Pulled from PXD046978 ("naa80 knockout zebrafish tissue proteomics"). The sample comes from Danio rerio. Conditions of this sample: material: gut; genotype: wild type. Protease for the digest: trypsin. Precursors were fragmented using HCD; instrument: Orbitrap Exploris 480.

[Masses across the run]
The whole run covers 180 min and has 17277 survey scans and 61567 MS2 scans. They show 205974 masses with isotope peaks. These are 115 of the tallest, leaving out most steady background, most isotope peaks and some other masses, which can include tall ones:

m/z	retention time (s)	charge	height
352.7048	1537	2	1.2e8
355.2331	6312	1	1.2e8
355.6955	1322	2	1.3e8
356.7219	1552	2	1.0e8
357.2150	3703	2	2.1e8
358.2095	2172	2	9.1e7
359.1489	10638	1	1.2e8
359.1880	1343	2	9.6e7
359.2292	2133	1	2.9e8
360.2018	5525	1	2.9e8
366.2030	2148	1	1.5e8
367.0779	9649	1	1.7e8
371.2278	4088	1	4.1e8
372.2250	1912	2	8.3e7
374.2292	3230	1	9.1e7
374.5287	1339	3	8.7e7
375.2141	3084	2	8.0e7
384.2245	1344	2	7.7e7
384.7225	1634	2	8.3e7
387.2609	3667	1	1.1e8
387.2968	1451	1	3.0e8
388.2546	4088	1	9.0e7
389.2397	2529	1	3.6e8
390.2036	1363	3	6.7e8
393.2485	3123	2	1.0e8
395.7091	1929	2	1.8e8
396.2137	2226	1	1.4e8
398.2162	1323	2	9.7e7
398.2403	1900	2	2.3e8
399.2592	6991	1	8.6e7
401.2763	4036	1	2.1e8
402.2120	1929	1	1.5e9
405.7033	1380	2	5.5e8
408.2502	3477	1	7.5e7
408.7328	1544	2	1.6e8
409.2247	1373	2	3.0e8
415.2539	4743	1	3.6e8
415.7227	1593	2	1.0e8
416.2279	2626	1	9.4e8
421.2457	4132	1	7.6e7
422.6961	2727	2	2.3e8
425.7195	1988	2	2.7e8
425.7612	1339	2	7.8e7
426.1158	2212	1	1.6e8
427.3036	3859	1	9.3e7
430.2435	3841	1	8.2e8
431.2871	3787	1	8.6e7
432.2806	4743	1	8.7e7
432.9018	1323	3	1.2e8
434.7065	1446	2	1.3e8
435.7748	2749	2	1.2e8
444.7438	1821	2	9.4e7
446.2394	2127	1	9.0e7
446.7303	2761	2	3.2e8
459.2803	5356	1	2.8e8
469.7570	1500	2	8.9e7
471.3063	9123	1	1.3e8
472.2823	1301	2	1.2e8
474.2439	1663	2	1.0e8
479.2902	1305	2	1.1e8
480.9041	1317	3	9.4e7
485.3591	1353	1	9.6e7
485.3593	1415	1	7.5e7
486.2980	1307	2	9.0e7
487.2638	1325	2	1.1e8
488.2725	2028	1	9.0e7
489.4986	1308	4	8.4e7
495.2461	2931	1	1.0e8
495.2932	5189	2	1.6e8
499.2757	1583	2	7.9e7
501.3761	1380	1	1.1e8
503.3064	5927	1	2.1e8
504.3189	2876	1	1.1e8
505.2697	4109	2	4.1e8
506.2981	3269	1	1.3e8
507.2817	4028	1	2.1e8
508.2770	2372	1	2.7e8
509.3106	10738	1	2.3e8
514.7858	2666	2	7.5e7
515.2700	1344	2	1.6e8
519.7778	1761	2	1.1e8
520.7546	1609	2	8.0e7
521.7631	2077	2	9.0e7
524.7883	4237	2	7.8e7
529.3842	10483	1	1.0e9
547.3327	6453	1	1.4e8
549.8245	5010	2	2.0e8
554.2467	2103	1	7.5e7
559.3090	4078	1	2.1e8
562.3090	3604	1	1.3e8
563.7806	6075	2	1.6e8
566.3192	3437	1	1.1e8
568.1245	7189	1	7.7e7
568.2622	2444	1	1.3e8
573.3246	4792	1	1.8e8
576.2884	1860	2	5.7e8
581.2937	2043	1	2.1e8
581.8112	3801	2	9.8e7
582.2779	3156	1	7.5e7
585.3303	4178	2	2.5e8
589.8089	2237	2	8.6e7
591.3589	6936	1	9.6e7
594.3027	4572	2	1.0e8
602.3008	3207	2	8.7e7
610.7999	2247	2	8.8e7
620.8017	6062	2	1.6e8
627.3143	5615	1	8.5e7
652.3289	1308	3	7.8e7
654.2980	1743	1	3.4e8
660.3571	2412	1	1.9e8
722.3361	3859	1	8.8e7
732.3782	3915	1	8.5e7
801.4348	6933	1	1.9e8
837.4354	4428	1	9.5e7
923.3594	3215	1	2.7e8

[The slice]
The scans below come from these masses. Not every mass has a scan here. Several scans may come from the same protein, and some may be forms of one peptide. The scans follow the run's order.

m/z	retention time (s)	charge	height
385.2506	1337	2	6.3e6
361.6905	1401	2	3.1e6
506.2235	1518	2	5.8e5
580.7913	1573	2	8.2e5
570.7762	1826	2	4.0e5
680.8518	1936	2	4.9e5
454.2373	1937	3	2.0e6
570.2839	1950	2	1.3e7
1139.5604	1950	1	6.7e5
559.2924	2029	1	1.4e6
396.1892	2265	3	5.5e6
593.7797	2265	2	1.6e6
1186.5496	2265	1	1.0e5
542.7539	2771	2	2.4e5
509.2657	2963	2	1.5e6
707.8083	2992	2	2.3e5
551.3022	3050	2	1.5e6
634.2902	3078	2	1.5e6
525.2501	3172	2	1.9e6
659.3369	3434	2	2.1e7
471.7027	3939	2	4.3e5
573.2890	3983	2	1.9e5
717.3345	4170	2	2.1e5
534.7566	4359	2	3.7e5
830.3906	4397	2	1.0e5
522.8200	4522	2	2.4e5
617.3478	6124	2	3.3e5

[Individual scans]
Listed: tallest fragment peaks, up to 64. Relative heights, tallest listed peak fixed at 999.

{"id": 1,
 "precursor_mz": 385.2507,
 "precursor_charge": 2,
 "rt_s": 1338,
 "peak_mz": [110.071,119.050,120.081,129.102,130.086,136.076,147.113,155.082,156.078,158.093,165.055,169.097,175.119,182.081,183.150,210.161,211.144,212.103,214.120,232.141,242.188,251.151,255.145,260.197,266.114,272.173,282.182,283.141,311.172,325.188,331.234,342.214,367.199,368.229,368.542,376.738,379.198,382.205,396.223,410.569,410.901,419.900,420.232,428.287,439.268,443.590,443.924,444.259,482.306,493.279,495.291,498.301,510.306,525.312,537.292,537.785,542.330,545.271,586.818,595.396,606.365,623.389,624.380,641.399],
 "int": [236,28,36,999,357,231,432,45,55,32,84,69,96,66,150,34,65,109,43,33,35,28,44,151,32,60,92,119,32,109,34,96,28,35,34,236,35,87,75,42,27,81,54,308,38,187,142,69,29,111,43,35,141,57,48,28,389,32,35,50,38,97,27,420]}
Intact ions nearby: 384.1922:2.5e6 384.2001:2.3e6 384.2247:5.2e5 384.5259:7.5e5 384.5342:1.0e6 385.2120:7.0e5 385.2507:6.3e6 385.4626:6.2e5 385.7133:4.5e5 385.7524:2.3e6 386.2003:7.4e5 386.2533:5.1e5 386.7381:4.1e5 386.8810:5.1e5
Peak labels:
m/z 129.102: y1-H2O
m/z 147.113: y1
m/z 641.399: y6
m/z 542.330: y5
m/z 130.086: y1-NH3
m/z 428.287: y4
m/z 376.738: parent-NH3²⁺
m/z 260.197: y2
m/z 510.306: b5
m/z 283.141: int NPA
m/z 493.279: b5-NH3
m/z 325.188: b3-NH3
m/z 212.103: int NP
m/z 623.389: b6
m/z 342.214: b3
m/z 282.182: int PAL
m/z 396.223: int NPAL
m/z 169.097: int PA
m/z 211.144: b2-NH3
m/z 595.396: a6
m/z 214.120: int VN
m/z 439.268: b4
m/z 606.365: b6-NH3
m/z 242.188: y2-H2O
m/z 210.161: b2-H2O
m/z 331.234: y3
m/z 311.172: int VNP
m/z 482.306: a5
Sequences that fit: {"KVNPALK": "confident, 99%"}

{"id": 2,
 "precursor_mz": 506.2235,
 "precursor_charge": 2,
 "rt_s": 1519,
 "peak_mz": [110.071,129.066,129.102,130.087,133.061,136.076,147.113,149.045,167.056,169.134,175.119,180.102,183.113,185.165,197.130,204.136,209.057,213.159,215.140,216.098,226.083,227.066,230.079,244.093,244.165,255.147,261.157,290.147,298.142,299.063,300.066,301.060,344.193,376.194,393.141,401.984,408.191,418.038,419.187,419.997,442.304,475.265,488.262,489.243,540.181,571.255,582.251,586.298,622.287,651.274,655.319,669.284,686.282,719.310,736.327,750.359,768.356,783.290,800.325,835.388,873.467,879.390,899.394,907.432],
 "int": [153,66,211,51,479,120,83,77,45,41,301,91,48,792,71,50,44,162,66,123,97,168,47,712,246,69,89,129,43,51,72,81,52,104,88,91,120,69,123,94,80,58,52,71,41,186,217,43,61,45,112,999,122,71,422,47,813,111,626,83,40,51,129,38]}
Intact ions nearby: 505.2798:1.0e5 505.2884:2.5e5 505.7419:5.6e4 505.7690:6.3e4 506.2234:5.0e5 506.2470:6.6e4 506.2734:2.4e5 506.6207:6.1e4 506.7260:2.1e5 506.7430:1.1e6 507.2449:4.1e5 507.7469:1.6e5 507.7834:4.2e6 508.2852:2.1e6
Peak labels:
m/z 669.284: y5
m/z 768.356: y6
m/z 244.093: b2
m/z 175.119: y1
m/z 582.251: y4
m/z 227.066: b2-NH3
m/z 290.147: y2
m/z 216.098: a2
m/z 419.187: y3
m/z 136.076: imm(Y)
m/z 226.083: b2-H2O
m/z 879.390: y7-NH3
m/z 651.274: y5-H2O
Sequences that fit: {"DQVSYEDR": "confident, 98%"}

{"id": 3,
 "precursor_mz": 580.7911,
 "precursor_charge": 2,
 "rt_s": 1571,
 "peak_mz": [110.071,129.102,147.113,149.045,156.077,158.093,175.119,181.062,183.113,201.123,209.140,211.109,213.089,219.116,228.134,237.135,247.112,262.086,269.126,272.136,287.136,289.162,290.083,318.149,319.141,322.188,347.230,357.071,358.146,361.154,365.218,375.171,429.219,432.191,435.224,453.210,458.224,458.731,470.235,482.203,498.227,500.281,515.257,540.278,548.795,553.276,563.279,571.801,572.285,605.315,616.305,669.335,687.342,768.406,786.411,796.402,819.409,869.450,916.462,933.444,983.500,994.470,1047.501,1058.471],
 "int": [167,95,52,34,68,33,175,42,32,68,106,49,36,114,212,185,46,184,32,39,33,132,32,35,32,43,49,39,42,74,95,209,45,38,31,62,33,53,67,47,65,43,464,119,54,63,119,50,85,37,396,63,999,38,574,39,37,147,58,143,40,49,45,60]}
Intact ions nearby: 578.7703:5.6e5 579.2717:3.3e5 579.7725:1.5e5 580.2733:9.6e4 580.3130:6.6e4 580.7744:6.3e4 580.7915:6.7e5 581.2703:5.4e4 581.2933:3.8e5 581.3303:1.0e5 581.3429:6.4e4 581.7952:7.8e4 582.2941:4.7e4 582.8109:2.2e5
Peak labels:
m/z 687.342: y6
m/z 786.411: y7
m/z 515.257: y4
m/z 616.305: y5
m/z 228.134: b2
m/z 375.171: b3
m/z 262.086: int NM[Oxidation]
m/z 175.119: y1
m/z 869.450: y8-CH4SO
m/z 933.444: y8
m/z 289.162: y2
m/z 219.116: int M[Oxidation]V-CO
m/z 361.154: int NM[Oxidation]V
m/z 498.227: y4-NH3
m/z 669.335: y6-H2O
m/z 548.795: parent-CH4SO²⁺
m/z 211.109: b2-NH3
m/z 247.112: int M[Oxidation]V
m/z 358.146: b3-NH3
m/z 272.136: y2-NH3
m/z 768.406: y7-H2O
m/z 432.191: int NM[Oxidation]VA
m/z 318.149: int M[Oxidation]VA
m/z 458.224: y8-H2O²⁺
m/z 158.093: y1-NH3
Sequences that fit: {"INM[Oxidation]VATPENR": "confident, 99%"}

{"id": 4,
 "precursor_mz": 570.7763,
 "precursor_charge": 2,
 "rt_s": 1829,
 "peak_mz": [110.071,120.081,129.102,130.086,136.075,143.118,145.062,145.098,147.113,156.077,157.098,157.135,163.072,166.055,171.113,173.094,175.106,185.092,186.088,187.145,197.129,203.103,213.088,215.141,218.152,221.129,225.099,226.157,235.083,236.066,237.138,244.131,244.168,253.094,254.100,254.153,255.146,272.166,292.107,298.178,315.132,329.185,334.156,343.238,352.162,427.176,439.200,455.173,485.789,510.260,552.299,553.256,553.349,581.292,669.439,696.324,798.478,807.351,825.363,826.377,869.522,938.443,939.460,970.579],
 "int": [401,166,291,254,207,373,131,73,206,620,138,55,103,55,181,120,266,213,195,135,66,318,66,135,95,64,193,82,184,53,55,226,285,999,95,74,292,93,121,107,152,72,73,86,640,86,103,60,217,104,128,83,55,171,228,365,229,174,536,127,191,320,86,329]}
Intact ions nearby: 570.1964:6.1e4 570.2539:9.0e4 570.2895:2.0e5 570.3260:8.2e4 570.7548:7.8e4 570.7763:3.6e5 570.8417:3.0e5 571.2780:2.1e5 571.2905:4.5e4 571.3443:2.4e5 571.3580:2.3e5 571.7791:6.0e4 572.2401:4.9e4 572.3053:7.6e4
Peak labels:
m/z 825.363: y7
m/z 696.324: y6
m/z 938.443: y8
m/z 203.103: b2
m/z 129.102: y1-H2O
m/z 175.106: a2
m/z 130.086: y1-NH3
m/z 185.092: b2-H2O
m/z 136.075: imm(Y)
m/z 147.113: y1
m/z 807.351: y7-H2O
m/z 581.292: y5
m/z 298.178: b3-H2O
m/z 510.260: y4
m/z 218.152: y2
m/z 329.185: y3-H2O
Sequences that fit: {"TTIEN[Deamidated]AYEAK": "confident, 99%"}

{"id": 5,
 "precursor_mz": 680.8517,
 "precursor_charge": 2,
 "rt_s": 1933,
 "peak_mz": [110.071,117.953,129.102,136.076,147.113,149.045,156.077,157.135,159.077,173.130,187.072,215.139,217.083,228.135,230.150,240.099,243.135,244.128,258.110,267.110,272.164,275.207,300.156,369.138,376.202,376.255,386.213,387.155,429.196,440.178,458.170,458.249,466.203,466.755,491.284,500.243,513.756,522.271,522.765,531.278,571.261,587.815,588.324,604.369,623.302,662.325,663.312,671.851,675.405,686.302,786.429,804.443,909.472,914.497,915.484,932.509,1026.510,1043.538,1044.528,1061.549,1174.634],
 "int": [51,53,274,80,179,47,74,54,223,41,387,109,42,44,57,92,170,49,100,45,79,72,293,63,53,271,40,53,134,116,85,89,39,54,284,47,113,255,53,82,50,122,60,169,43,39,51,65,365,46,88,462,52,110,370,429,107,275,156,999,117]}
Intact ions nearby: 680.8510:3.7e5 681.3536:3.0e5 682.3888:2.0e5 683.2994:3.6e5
Peak labels:
m/z 1061.549: y9
m/z 804.443: y7
m/z 932.509: y8
m/z 187.072: b2
m/z 915.484: y8-NH3
m/z 675.405: y6
m/z 300.156: b3
m/z 491.284: y4
m/z 1043.538: y9-H2O
m/z 129.102: y1-H2O
m/z 376.255: y3
m/z 522.271: y9-H2O²⁺
m/z 159.077: a2
m/z 147.113: y1
m/z 243.135: int IE
m/z 604.369: y5
m/z 1044.528: y9-NH3
m/z 429.196: b4
m/z 587.815: y10²⁺
m/z 1174.634: y10
m/z 914.497: y8-H2O
m/z 215.139: int IE-CO
m/z 258.110: int EQ
m/z 240.099: int EQ-H2O
m/z 458.249: y8-NH3²⁺
m/z 786.429: y7-H2O
m/z 531.278: y9²⁺
m/z 272.164: a3
m/z 275.207: y2
m/z 671.851: parent-H2O²⁺
m/z 230.150: int TK
m/z 466.755: y8²⁺
m/z 522.765: y9-NH3²⁺
m/z 686.302: b6
m/z 217.083: int DT
Sequences that fit: {"DAIEQEAIDTKK": "confident, 99%"}

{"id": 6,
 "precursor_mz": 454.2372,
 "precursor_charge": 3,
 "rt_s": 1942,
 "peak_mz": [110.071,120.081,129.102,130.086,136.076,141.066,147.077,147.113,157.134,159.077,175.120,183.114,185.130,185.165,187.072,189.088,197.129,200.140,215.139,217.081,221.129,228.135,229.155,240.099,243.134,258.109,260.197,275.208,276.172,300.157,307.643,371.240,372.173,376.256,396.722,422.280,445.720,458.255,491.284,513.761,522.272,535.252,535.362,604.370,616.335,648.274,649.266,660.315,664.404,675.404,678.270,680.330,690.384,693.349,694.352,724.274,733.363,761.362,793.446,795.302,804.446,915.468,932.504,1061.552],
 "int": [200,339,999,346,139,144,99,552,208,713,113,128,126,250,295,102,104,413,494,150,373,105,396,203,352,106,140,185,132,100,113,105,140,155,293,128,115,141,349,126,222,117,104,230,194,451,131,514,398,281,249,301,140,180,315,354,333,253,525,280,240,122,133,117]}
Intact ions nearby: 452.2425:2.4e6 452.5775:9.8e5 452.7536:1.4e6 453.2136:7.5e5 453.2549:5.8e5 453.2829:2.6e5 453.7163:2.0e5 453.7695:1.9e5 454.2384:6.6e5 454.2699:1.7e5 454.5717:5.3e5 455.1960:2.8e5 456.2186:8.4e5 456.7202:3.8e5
The same neutral mass as scan 5, at another charge and at about the same time. Shared peaks include that scan's y2, y3, y4, y5, y6, y7, y8 and y9.
Peak labels:
m/z 129.102: y1-H2O
m/z 159.077: a2
m/z 147.113: y1
m/z 491.284: y4
m/z 130.086: y1-NH3
m/z 187.072: b2
m/z 675.404: y6
m/z 804.446: y7
m/z 604.370: y5
m/z 522.272: y9-H2O²⁺
m/z 275.208: y2
m/z 376.256: y3
m/z 932.504: y8
m/z 915.468: y8-NH3
m/z 1061.552: y9
m/z 300.157: b3
Sequences that fit: {"DAIEQEAIDTKK": "confident, 99%"}

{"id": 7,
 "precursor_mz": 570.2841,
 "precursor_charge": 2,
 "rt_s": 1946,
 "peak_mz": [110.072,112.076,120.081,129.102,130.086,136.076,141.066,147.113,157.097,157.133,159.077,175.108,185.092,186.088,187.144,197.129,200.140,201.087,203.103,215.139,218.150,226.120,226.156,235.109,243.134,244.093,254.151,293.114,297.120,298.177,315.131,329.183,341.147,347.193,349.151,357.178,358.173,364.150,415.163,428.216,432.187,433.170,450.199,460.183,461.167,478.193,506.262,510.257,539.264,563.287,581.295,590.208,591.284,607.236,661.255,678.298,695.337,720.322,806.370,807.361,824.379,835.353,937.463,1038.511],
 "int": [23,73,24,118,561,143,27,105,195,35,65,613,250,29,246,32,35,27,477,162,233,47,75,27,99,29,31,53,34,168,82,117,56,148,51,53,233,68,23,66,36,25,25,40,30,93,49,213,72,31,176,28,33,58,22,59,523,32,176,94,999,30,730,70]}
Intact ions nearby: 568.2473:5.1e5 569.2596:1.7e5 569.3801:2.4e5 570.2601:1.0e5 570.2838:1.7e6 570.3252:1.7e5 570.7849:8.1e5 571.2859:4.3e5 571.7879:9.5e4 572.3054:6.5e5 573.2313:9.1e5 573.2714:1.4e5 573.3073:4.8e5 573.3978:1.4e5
Against scan 4, this peptide measures about 0.98 Da lighter. The peaks in common include that scan's b2, y1, y2, y4 and y5. Shifted by that mass: that scan's y6 to 695.337, y7 to 824.379, y8 to 937.463.
Peak labels:
m/z 824.379: y7
m/z 937.463: y8
m/z 175.108: a2
m/z 130.086: y1-NH3
m/z 695.337: y6
m/z 203.103: b2
m/z 185.092: b2-H2O
m/z 187.144: int TI-CO
m/z 218.150: y2
m/z 510.257: y4
m/z 581.295: y5
m/z 806.370: y7-H2O
m/z 298.177: b3-H2O
m/z 215.139: int TI
m/z 347.193: y3
m/z 136.076: imm(Y)
m/z 129.102: y1-H2O
m/z 329.183: y3-H2O
m/z 147.113: y1
m/z 243.134: int IE
m/z 478.193: int ENAY
m/z 315.131: int ENA
m/z 1038.511: y9
m/z 364.150: int AYE
m/z 428.216: int IENA
m/z 293.114: int YE
m/z 357.178: int IEN
m/z 349.151: int NAY
m/z 200.140: y2-H2O
m/z 297.120: int ENA-H2O
m/z 197.129: int TI-H2O
m/z 563.287: y5-H2O
m/z 244.093: int EN
m/z 186.088: int NA
m/z 235.109: int AY
m/z 201.087: int EA
Sequences that fit: {"TTIENAYEAK": "confident, 99%"}

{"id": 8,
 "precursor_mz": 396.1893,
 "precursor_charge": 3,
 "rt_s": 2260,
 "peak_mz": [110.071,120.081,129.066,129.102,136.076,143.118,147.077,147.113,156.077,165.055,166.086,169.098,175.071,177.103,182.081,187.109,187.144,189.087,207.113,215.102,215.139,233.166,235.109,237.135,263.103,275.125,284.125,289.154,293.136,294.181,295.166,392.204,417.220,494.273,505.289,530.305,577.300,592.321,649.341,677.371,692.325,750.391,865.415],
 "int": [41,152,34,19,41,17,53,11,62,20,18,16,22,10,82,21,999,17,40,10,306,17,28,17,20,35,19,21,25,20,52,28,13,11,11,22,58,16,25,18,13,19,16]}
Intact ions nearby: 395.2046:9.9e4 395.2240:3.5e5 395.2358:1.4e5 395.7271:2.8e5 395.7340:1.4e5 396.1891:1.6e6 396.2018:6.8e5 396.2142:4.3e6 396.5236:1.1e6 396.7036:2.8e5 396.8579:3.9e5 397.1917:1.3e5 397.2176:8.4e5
Peak labels:
m/z 120.081: imm(F)
m/z 156.077: y1
m/z 147.077: a2
m/z 110.071: imm(H)
m/z 275.125: y2-H2O
m/z 392.204: y3
m/z 649.341: y6
m/z 293.136: y2
m/z 175.071: b2
m/z 750.391: y7
m/z 865.415: y8
m/z 592.321: y5
m/z 505.289: y4
Sequences that fit: {"SSFDTGSIVHH": "confident, 99%"}

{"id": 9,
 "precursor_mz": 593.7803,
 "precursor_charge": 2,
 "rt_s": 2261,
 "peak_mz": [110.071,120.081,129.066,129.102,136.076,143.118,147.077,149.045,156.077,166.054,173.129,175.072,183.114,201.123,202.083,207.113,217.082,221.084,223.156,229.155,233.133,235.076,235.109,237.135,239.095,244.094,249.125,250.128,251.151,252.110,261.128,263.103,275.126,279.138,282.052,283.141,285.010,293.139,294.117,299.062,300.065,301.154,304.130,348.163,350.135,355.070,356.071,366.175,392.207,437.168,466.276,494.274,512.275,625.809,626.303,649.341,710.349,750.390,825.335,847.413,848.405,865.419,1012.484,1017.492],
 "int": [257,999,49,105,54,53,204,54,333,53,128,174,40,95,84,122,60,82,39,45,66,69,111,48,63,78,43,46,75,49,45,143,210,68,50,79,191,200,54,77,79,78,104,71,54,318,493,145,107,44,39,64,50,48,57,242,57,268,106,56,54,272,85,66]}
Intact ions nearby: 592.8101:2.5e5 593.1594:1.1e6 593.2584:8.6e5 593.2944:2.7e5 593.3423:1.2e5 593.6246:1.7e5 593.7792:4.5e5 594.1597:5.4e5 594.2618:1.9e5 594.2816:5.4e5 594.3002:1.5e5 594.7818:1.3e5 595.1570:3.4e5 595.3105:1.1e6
The same neutral mass as scan 8, at another charge and at about the same time. Recurring here: scan 8's b2, y1, y2, y3, y6, y7 and y8.
Peak labels:
m/z 120.081: imm(F)
m/z 156.077: y1
m/z 865.419: y8
m/z 750.390: y7
m/z 110.071: imm(H)
m/z 649.341: y6
m/z 275.126: y2-H2O
m/z 147.077: a2
m/z 293.139: y2
m/z 175.072: b2
m/z 263.103: int FD
m/z 173.129: int SI-CO
m/z 207.113: int SF-CO
m/z 235.109: int SF
m/z 392.207: y3
m/z 304.130: b3-H2O
m/z 201.123: int SI
m/z 1012.484: y9
m/z 217.082: int DT
m/z 847.413: y8-H2O
m/z 350.135: int SFD
m/z 237.135: int VH
m/z 437.168: b4
m/z 183.114: int SI-H2O
Sequences that fit: {"SSFDTGSIVHH": "confident, 99%"}

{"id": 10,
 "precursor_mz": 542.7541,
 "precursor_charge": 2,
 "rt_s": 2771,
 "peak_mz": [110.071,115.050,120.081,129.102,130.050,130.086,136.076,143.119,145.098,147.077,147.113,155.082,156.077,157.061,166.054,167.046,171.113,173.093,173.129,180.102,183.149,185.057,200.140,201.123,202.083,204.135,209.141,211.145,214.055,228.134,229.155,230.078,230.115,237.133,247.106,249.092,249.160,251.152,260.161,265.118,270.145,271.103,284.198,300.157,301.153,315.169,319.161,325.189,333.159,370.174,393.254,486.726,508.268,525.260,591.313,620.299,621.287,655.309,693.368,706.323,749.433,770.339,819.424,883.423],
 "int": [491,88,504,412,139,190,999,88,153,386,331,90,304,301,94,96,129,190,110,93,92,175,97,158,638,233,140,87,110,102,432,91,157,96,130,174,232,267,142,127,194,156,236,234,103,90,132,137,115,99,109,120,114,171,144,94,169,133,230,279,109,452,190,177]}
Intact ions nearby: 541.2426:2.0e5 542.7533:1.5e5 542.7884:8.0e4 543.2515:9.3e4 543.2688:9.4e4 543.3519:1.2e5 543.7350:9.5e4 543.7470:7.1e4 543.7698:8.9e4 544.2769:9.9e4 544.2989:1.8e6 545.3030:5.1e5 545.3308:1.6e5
Peak labels:
m/z 202.083: b2
m/z 120.081: imm(F)
m/z 770.339: y6
m/z 229.155: y2-NH3
m/z 129.102: y1-H2O
m/z 147.113: y1
m/z 819.424: y7-CH4SO
m/z 130.086: y1-NH3
m/z 883.423: y7
m/z 185.057: b2-NH3
m/z 591.313: y5-CH4SO
m/z 655.309: y5
m/z 508.268: y4
m/z 393.254: y3
m/z 315.169: b3
Sequences that fit: {"SNIDM[Oxidation]DFVK": "confident, 99%"}

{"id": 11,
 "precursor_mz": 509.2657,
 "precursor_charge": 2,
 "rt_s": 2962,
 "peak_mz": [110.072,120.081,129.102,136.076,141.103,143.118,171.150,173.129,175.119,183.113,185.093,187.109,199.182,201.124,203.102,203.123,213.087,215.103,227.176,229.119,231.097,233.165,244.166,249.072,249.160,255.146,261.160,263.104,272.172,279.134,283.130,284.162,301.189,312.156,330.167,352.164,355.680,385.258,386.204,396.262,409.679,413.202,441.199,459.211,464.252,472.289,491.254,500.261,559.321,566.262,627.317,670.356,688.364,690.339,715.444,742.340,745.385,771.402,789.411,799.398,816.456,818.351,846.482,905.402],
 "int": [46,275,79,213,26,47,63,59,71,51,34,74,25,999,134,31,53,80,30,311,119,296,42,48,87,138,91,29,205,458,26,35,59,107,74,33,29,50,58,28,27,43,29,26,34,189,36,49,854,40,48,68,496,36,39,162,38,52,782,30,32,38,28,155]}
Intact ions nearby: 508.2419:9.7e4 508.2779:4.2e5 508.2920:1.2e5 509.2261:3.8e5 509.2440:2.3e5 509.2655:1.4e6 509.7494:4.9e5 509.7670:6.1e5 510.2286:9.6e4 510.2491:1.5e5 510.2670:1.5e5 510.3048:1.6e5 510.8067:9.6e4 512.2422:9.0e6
Peak labels:
m/z 201.124: a2
m/z 559.321: y5
m/z 789.411: y7
m/z 688.364: y6
m/z 229.119: b2
m/z 272.172: y2
m/z 472.289: y4
m/z 255.146: y2-NH3
m/z 203.102: int TE-CO
m/z 231.097: int TE
m/z 312.156: b3-H2O
m/z 330.167: b3
m/z 175.119: y1
m/z 670.356: y6-H2O
m/z 386.204: y7-H2O²⁺
m/z 213.087: int TE-H2O
m/z 771.402: y7-H2O
m/z 385.258: y3
m/z 500.261: parent-H2O²⁺
m/z 441.199: b4-H2O
m/z 459.211: b4
Sequences that fit: {"DLTESSIPR": "confident, 99%"}

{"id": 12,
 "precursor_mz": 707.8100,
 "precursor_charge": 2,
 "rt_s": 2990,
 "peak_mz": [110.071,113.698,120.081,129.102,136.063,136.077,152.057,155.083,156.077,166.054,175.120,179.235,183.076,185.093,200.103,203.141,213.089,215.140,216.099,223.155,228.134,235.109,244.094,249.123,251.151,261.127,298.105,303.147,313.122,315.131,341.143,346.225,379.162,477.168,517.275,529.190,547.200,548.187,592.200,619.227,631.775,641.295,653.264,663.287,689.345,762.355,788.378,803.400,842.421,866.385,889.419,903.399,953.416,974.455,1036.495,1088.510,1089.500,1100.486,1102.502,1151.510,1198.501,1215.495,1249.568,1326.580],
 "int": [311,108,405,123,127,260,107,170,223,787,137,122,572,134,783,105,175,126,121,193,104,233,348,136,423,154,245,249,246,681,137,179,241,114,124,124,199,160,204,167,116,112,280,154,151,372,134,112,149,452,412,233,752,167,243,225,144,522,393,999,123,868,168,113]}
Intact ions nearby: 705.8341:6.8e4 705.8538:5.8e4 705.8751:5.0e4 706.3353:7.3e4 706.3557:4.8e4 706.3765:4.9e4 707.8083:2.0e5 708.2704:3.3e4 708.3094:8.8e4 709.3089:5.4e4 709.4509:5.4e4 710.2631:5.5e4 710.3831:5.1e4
Peak labels:
m/z 1151.510: y10-CH4SO
m/z 166.054: y1
m/z 200.103: b2
m/z 953.416: y8
m/z 315.131: b3
m/z 183.076: b2-NH3
m/z 1100.486: y9
m/z 866.385: y7
m/z 889.419: y8-CH4SO
m/z 120.081: imm(F)
m/z 1102.502: b10
m/z 762.355: b7
m/z 244.094: int QD
m/z 653.264: y5
m/z 313.122: y2
m/z 298.105: b3-NH3
m/z 1036.495: y9-CH4SO
m/z 235.109: int FS
m/z 1249.568: b11
m/z 663.287: y11-H2O²⁺
m/z 249.123: y2-CH4SO
m/z 216.099: int QD-CO
Sequences that fit: {"AQDFSGRPQDFM[Oxidation]": "confident, 99%"}

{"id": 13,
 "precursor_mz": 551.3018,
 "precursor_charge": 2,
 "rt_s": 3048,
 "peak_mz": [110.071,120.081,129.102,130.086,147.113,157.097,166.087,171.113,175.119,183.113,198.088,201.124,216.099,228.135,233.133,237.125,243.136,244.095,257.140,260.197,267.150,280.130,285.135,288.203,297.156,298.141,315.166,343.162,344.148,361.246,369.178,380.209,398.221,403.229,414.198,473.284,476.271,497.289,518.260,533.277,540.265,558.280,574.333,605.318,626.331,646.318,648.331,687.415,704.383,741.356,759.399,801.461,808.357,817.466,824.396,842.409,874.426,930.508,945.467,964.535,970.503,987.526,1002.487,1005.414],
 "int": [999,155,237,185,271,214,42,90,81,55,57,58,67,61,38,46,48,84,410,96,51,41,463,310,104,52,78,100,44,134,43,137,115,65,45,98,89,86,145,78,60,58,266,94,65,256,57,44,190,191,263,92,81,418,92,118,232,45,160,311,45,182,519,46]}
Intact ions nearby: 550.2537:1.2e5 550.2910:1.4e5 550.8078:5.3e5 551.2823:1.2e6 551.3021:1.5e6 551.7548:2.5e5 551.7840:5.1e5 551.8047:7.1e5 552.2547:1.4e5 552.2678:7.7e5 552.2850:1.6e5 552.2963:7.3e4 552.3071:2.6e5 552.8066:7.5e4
Peak labels:
m/z 110.071: imm(H)
m/z 285.135: b2
m/z 817.466: y7
m/z 257.140: a2
m/z 964.535: y8
m/z 147.113: y1
m/z 129.102: y1-H2O
m/z 741.356: b6
m/z 704.383: y6
m/z 130.086: y1-NH3
m/z 120.081: imm(F)
m/z 380.209: b3-H2O
m/z 361.246: y3
m/z 842.409: b7
m/z 398.221: b3
m/z 260.197: y2
m/z 605.318: y5
m/z 824.396: b7-H2O
m/z 476.271: y4
m/z 497.289: b4
m/z 626.331: b5
m/z 344.148: int VED
Sequences that fit: {"HFIVEDTLK": "confident, 99%"}
Probably co-isolated: VGADLQDDIR (2+), giving b2 157.097, y1 175.119, b3 228.135, y2 288.203, b4 343.162, y3 403.229, y4 518.260, y5 646.318, y6 759.399, y7 874.426, y8 945.467, y9 1002.487

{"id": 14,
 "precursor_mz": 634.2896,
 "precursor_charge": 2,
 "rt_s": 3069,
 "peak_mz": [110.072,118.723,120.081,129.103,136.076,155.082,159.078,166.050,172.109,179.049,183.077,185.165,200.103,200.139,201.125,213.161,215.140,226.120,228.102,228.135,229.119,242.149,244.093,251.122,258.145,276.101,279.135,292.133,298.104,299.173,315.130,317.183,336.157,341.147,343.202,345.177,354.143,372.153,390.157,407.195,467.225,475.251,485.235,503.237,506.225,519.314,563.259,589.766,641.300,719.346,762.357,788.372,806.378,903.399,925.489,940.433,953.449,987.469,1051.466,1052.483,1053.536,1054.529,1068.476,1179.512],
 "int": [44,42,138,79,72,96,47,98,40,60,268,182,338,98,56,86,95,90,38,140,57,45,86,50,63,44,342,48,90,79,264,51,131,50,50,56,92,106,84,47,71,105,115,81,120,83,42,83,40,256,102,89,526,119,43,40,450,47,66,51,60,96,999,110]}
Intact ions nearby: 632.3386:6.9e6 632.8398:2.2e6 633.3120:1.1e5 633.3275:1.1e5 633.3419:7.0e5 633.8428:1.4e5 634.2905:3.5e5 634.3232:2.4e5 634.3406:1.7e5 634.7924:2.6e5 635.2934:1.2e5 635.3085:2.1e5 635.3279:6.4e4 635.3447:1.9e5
Relative to scan 12, this peptide measures about 147.04 Da lighter. The peaks in common include scan 12's b2, b3 and b7. Shifted by that mass: scan 12's y5 to 506.225 (y4 here), y7 to 719.346 (y6 here), y8 to 806.378 (y7 here), y9 to 953.449 (y8 here).
Peak labels:
m/z 1068.476: y9
m/z 806.378: y7
m/z 953.449: y8
m/z 200.103: b2
m/z 183.077: b2-NH3
m/z 315.130: b3
m/z 719.346: y6
m/z 120.081: imm(F)
m/z 506.225: y4
m/z 485.235: b9-H2O²⁺
m/z 1179.512: y10-NH3
m/z 762.357: b7
m/z 298.104: b3-NH3
m/z 226.120: int PQ
m/z 788.372: y7-H2O
m/z 244.093: int QD
m/z 589.766: y10-H2O²⁺
m/z 341.147: int PQD
m/z 987.469: b9
m/z 172.109: a2
Sequences that fit: {"AQDFSGRPQDF": "confident, 99%"}

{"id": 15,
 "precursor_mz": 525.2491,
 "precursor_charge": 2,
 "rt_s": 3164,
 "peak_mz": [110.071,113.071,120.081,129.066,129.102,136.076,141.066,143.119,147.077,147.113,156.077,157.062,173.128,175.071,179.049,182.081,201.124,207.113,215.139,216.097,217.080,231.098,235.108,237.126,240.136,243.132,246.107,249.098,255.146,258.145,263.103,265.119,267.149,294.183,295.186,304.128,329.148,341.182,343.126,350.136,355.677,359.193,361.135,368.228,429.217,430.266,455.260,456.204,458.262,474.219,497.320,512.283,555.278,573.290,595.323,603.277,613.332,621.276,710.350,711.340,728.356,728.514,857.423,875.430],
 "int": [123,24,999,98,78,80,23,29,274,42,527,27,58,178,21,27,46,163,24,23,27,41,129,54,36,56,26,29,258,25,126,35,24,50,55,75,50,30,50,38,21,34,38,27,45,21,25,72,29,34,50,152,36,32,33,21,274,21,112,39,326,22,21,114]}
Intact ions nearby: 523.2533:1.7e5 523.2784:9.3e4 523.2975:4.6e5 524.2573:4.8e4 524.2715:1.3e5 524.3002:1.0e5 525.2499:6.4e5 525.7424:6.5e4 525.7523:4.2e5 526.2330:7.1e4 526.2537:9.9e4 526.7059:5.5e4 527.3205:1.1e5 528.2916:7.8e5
Against scan 9, the neutral mass is about 137.06 Da lighter. Shared peaks include scan 9's b2 and y1. Shifted by that mass: scan 9's y3 to 255.146 (y2 here), y6 to 512.283 (y5 here), y7 to 613.332 (y6 here), y8 to 728.356 (y7 here), y9 to 875.430 (y8 here).
Peak labels:
m/z 120.081: imm(F)
m/z 156.077: y1
m/z 728.356: y7
m/z 613.332: y6
m/z 147.077: a2
m/z 255.146: y2
m/z 175.071: b2
m/z 207.113: int SF-CO
m/z 512.283: y5
m/z 235.108: int SF
m/z 263.103: int FD
m/z 110.071: imm(H)
m/z 875.430: y8
m/z 710.350: y7-H2O
m/z 304.128: b3-H2O
m/z 173.128: int SI-CO
m/z 201.124: int SI
m/z 429.217: y8-H2O²⁺
m/z 361.135: int DTGS
m/z 350.136: int SFD
m/z 240.136: int GSI-H2O
m/z 359.193: int TGSI
m/z 595.323: y6-H2O
m/z 157.062: b2-H2O
m/z 217.080: int DT
m/z 368.228: y3
m/z 246.107: int TGS
m/z 455.260: y4
m/z 258.145: int GSI
m/z 355.677: y7-H2O²⁺
m/z 857.423: y8-H2O
Sequences that fit: {"SSFDTGSIVH": "confident, 99%"}

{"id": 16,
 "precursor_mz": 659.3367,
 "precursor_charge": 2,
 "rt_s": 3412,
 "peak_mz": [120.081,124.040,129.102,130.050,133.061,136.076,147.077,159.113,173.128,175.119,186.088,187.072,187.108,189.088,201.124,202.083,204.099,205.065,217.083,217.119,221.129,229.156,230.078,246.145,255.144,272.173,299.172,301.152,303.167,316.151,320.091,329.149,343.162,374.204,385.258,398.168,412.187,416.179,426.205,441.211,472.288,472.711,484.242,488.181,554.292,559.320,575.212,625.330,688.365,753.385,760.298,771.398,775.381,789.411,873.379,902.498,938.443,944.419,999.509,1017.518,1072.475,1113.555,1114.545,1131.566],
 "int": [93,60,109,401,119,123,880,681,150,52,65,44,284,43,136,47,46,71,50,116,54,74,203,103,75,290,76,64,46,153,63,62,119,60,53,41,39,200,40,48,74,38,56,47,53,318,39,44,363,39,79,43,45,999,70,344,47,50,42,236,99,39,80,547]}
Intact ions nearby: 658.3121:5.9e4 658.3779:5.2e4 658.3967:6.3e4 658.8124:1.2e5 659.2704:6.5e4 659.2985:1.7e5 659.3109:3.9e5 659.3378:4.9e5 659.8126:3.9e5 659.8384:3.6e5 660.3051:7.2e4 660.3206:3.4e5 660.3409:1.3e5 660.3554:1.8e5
Against scan 11, this peptide measures about 300.14 Da heavier. Recurring here: scan 11's y1, y2, y3, y4, y5, y6 and y7.
Peak labels:
m/z 789.411: y7
m/z 159.113: a2
m/z 1131.566: y10
m/z 688.365: y6
m/z 902.498: y8
m/z 559.320: y5
m/z 272.173: y2
m/z 187.108: b2
m/z 1017.518: y9
m/z 230.078: int ND
m/z 416.179: b4
m/z 173.128: int SI-CO
m/z 201.124: int SI
m/z 343.162: int NDL
m/z 1114.545: y10-NH3
m/z 255.144: y2-NH3
m/z 472.288: y4
m/z 301.152: b3
m/z 329.149: int VND
m/z 385.258: y3
m/z 175.119: y1
m/z 217.083: int ES
m/z 202.083: int ND-CO
m/z 771.398: y7-H2O
m/z 189.088: int ES-CO
m/z 999.509: y9-H2O
m/z 398.168: b4-H2O
m/z 1113.555: y10-H2O
Sequences that fit: {"SVNDLTESSIPR": "confident, 99%"}

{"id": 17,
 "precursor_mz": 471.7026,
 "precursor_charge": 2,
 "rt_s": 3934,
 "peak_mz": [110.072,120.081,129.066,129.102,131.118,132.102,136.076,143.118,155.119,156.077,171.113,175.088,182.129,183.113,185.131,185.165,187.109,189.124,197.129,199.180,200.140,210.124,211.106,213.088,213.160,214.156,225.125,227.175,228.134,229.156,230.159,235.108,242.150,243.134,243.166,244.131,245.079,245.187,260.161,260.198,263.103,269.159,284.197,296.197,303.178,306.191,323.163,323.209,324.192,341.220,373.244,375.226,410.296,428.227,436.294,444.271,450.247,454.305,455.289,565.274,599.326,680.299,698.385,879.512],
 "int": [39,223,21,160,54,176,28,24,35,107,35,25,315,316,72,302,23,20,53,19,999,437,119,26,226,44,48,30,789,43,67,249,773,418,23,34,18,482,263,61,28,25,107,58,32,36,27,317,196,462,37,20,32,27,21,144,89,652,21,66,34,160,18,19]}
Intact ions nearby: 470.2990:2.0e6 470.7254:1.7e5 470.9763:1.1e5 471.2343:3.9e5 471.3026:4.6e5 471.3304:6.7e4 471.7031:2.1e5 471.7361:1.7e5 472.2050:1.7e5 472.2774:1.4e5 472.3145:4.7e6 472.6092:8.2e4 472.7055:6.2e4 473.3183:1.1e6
Peak labels:
m/z 235.108: a2
m/z 120.081: imm(F)
m/z 680.299: y6
m/z 450.247: y4
m/z 565.274: y5
m/z 303.178: y3
m/z 263.103: b2
Sequences that fit: {"DFDDFAGR": "possible, 60%"}

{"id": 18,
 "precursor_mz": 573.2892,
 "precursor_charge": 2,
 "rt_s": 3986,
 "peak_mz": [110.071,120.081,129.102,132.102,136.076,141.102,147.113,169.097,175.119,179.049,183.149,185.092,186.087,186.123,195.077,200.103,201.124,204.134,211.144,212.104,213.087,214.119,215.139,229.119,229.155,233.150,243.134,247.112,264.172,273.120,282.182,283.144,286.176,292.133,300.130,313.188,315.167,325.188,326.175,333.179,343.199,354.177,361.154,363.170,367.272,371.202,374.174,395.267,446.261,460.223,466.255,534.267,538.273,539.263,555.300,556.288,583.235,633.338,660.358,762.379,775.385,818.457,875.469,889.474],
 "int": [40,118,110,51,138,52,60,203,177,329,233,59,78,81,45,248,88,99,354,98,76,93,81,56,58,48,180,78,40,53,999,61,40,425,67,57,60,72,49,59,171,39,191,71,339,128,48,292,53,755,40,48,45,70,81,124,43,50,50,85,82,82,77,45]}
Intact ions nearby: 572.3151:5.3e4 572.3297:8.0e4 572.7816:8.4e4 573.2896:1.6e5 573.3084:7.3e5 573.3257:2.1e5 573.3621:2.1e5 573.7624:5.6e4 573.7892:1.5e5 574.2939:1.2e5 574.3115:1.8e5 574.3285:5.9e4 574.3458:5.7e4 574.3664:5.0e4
Peak labels:
m/z 343.199: a3
m/z 129.102: y1-H2O
m/z 204.134: y2
m/z 775.385: y7
m/z 186.123: y2-H2O
m/z 147.113: y1
m/z 315.167: y3-H2O
m/z 333.179: y3
m/z 446.261: y4
m/z 660.358: y6
m/z 583.235: b5-H2O
Sequences that fit: {"QEIDDVLEGK": "probable, 90%"}

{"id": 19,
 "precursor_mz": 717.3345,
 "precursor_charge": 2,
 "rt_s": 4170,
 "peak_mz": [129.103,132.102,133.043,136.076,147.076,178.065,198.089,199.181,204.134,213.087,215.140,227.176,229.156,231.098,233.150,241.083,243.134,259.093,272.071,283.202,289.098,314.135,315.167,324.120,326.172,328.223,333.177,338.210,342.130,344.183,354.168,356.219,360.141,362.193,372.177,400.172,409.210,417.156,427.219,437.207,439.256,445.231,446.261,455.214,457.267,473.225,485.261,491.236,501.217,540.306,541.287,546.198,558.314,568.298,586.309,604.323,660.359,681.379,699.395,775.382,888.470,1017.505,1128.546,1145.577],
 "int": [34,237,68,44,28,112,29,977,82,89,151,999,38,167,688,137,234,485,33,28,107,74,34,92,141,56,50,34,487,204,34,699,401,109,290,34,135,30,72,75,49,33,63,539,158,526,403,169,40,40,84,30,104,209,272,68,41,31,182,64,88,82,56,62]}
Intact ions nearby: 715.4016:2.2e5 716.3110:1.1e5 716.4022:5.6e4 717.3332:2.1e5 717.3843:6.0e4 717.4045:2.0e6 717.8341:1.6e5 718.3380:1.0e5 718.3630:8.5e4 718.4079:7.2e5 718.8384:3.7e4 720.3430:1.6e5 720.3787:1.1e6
Relative to scan 18, the neutral mass is about 288.09 Da heavier. Recurring here: scan 18's y2, y3, y4, y6 and y7.
Peak labels:
m/z 289.098: b2
m/z 888.470: y8
m/z 1017.505: y9
m/z 204.134: y2
m/z 133.043: a1
m/z 775.382: y7
m/z 446.261: y4
m/z 1145.577: y10
m/z 1128.546: y10-NH3
m/z 333.177: y3
m/z 660.359: y6
m/z 315.167: y3-H2O
m/z 129.103: y1-H2O
m/z 272.071: b2-NH3
m/z 546.198: b4
m/z 417.156: b3
Sequences that fit: {"C[Carbamidomethyl]QQEIDDVLEGK": "probable, 90%"}

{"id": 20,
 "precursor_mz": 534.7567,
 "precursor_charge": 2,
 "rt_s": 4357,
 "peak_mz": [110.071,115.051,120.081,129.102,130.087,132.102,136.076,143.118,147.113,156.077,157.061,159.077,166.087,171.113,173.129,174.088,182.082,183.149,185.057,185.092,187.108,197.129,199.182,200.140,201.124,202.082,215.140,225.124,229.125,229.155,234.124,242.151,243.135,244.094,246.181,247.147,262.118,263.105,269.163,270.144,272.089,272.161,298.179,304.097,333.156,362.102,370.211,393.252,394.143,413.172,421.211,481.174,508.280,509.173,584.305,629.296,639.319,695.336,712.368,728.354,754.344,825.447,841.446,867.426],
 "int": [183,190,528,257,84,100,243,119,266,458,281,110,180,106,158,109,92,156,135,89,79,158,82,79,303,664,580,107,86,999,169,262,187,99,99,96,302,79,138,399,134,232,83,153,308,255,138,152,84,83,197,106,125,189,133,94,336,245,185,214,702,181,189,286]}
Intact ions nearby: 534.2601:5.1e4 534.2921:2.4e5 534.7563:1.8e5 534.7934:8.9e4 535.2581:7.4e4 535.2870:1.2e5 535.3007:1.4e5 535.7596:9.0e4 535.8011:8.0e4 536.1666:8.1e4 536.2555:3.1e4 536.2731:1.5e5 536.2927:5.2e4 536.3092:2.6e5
Compared with scan 10, this peptide measures about 15.99 Da lighter. Shared peaks include scan 10's b2, y1, y3 and y4. Shifted by that mass: scan 10's y5 to 639.319, y6 to 754.344, y7 to 867.426.
Peak labels:
m/z 229.155: y2-NH3
m/z 754.344: y6
m/z 202.082: b2
m/z 120.081: imm(F)
m/z 639.319: y5
m/z 867.426: y7
m/z 147.113: y1
m/z 129.102: y1-H2O
m/z 362.102: int DMD
m/z 509.173: int DMDF
m/z 393.252: y3
m/z 185.057: b2-NH3
m/z 508.280: y4
m/z 174.088: a2
m/z 246.181: y2
m/z 394.143: int MDF
m/z 130.087: y1-NH3
m/z 413.172: b4-NH3
Sequences that fit: {"SNIDMDFVK": "confident, 99%"}

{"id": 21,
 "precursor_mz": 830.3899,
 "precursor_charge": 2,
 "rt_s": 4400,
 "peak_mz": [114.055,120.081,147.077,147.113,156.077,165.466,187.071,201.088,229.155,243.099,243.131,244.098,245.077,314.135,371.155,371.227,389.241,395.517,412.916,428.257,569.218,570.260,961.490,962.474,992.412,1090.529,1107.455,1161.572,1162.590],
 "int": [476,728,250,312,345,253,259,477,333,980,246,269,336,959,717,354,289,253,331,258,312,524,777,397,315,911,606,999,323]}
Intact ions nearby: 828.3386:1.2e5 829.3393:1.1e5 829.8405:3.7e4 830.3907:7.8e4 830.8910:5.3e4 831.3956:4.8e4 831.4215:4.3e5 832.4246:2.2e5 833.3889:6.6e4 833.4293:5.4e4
Peak labels:
m/z 1161.572: y10
m/z 243.099: b2
m/z 314.135: b3
m/z 1090.529: y9
m/z 961.490: y8
m/z 371.155: b4
m/z 570.260: b6
m/z 201.088: int EA
m/z 114.055: b1
m/z 371.227: y3-H2O
m/z 147.113: y1
m/z 389.241: y3
Sequences that fit: {"[Acetyl]-AEAGQAESEQDIEIK": "confident, 99%"}

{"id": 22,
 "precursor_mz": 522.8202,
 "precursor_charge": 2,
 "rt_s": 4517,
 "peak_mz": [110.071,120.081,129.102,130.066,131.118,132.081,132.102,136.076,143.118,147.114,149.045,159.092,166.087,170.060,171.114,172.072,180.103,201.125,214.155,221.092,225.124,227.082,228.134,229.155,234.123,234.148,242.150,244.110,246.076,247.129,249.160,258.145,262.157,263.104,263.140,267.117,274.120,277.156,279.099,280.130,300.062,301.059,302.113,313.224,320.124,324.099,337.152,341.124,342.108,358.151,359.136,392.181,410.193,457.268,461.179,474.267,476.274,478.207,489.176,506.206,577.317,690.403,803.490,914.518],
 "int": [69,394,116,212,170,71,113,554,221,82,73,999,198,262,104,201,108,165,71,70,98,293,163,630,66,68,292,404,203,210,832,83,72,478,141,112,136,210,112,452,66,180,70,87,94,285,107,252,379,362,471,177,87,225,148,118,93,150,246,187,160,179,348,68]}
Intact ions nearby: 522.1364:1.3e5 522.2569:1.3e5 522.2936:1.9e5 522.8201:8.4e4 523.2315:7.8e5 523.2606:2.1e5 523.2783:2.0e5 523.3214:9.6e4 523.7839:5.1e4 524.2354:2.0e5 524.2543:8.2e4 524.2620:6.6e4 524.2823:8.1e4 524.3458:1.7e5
Peak labels:
m/z 803.490: y7
m/z 242.150: b2
m/z 457.268: y8-H2O²⁺
m/z 690.403: y6
m/z 577.317: y5
m/z 129.102: y1-H2O
m/z 225.124: b2-NH3
m/z 476.274: y4
m/z 147.114: y1
m/z 214.155: a2
m/z 234.148: y2
m/z 914.518: y8-NH3
Sequences that fit: {"IQLITEISK": "probable, 90%"}

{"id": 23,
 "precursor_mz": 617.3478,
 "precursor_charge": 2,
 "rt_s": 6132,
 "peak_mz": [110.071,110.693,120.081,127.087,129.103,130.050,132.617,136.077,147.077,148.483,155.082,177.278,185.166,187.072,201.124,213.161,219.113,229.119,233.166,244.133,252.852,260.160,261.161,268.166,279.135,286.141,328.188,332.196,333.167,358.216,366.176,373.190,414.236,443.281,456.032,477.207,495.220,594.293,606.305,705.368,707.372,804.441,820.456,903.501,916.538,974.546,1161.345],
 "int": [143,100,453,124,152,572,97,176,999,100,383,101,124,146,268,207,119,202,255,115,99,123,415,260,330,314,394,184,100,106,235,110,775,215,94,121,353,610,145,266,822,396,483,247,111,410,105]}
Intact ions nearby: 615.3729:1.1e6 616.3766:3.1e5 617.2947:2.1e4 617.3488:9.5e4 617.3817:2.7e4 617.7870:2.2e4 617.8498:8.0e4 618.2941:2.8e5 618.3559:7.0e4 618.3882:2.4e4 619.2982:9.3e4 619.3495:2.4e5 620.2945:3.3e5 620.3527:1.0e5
Peak labels:
m/z 147.077: y1
m/z 707.372: b6
m/z 414.236: y4
m/z 594.293: b5
m/z 130.050: y1-NH3
m/z 820.456: b7
m/z 974.546: b9
m/z 155.082: int PG
m/z 495.220: b4
m/z 201.124: a2
m/z 268.166: int LPG
m/z 366.176: b3
m/z 213.161: int VL
m/z 229.119: b2
m/z 110.071: imm(H)
m/z 127.087: int PG-CO
m/z 185.166: int VL-CO
m/z 260.160: y2
m/z 477.207: b4-H2O
Sequences that fit: {"EVHEVLLPGLQ": "likely, 80%", "VEHEVLLPGLQ": "unlikely, 20%"}

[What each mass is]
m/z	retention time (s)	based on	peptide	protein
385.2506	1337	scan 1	KVNPALK	chia.1
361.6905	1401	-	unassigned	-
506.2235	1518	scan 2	DQVSYEDR	cyp2x8
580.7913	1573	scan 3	INM[Oxidation]VATPENR	chia.1
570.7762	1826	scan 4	TTIEN[Deamidated]AYEAK	chia.1
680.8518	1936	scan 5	DAIEQEAIDTKK	chia.1
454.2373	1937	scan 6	DAIEQEAIDTKK	chia.1
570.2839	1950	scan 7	TTIENAYEAK	chia.1
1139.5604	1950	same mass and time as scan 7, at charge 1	TTIENAYEAK	chia.1
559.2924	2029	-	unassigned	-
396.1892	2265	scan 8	SSFDTGSIVHH	chia.1
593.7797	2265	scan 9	SSFDTGSIVHH	chia.1
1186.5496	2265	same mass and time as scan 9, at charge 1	SSFDTGSIVHH	chia.1
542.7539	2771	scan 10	SNIDM[Oxidation]DFVK	mospd2
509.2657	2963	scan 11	DLTESSIPR	mospd2
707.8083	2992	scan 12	AQDFSGRPQDFM[Oxidation]	cyp2x8
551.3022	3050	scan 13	HFIVEDTLK	mospd2
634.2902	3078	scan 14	AQDFSGRPQDF	cyp2x8
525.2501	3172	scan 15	SSFDTGSIVH	chia.1
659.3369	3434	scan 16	SVNDLTESSIPR	mospd2
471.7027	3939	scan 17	DFDDFAGR (uncertain)	chia.1, if the peptide is right
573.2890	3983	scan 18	QEIDDVLEGK	cyp2x8
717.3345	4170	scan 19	C[Carbamidomethyl]QQEIDDVLEGK	cyp2x8
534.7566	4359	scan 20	SNIDMDFVK	mospd2
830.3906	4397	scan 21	[Acetyl]-AEAGQAESEQDIEIK	mospd2
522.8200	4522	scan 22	IQLITEISK	cyp2x8
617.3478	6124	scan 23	EVHEVLLPGLQ (uncertain)	fh, if the peptide is right

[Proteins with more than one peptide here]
- Scans 1, 3, 4, 5, 6, 7, 8, 9 and 15: 6 peptides of chitinase (chia.1, Q7ZVF1). These scans cover residues 86-92, 108-117, 165-176, 190-199 and 232-242 of its 455 residues. Scan 17 may belong here too.
- Scans 2, 12, 14, 18, 19 and 22: 6 peptides of Cytochrome P450 2X8 precursor (cyp2x8, Q6GQM8). These scans cover residues 89-100, 197-205 and 320-339 of its 451 residues.
- Scans 10, 11, 13, 16, 20 and 21: 5 peptides of Motile sperm domain-containing 2 (mospd2, A0A2R8QKX7). These scans cover residues 2-16, 61-69, 82-93 and 163-171 of its 526 residues.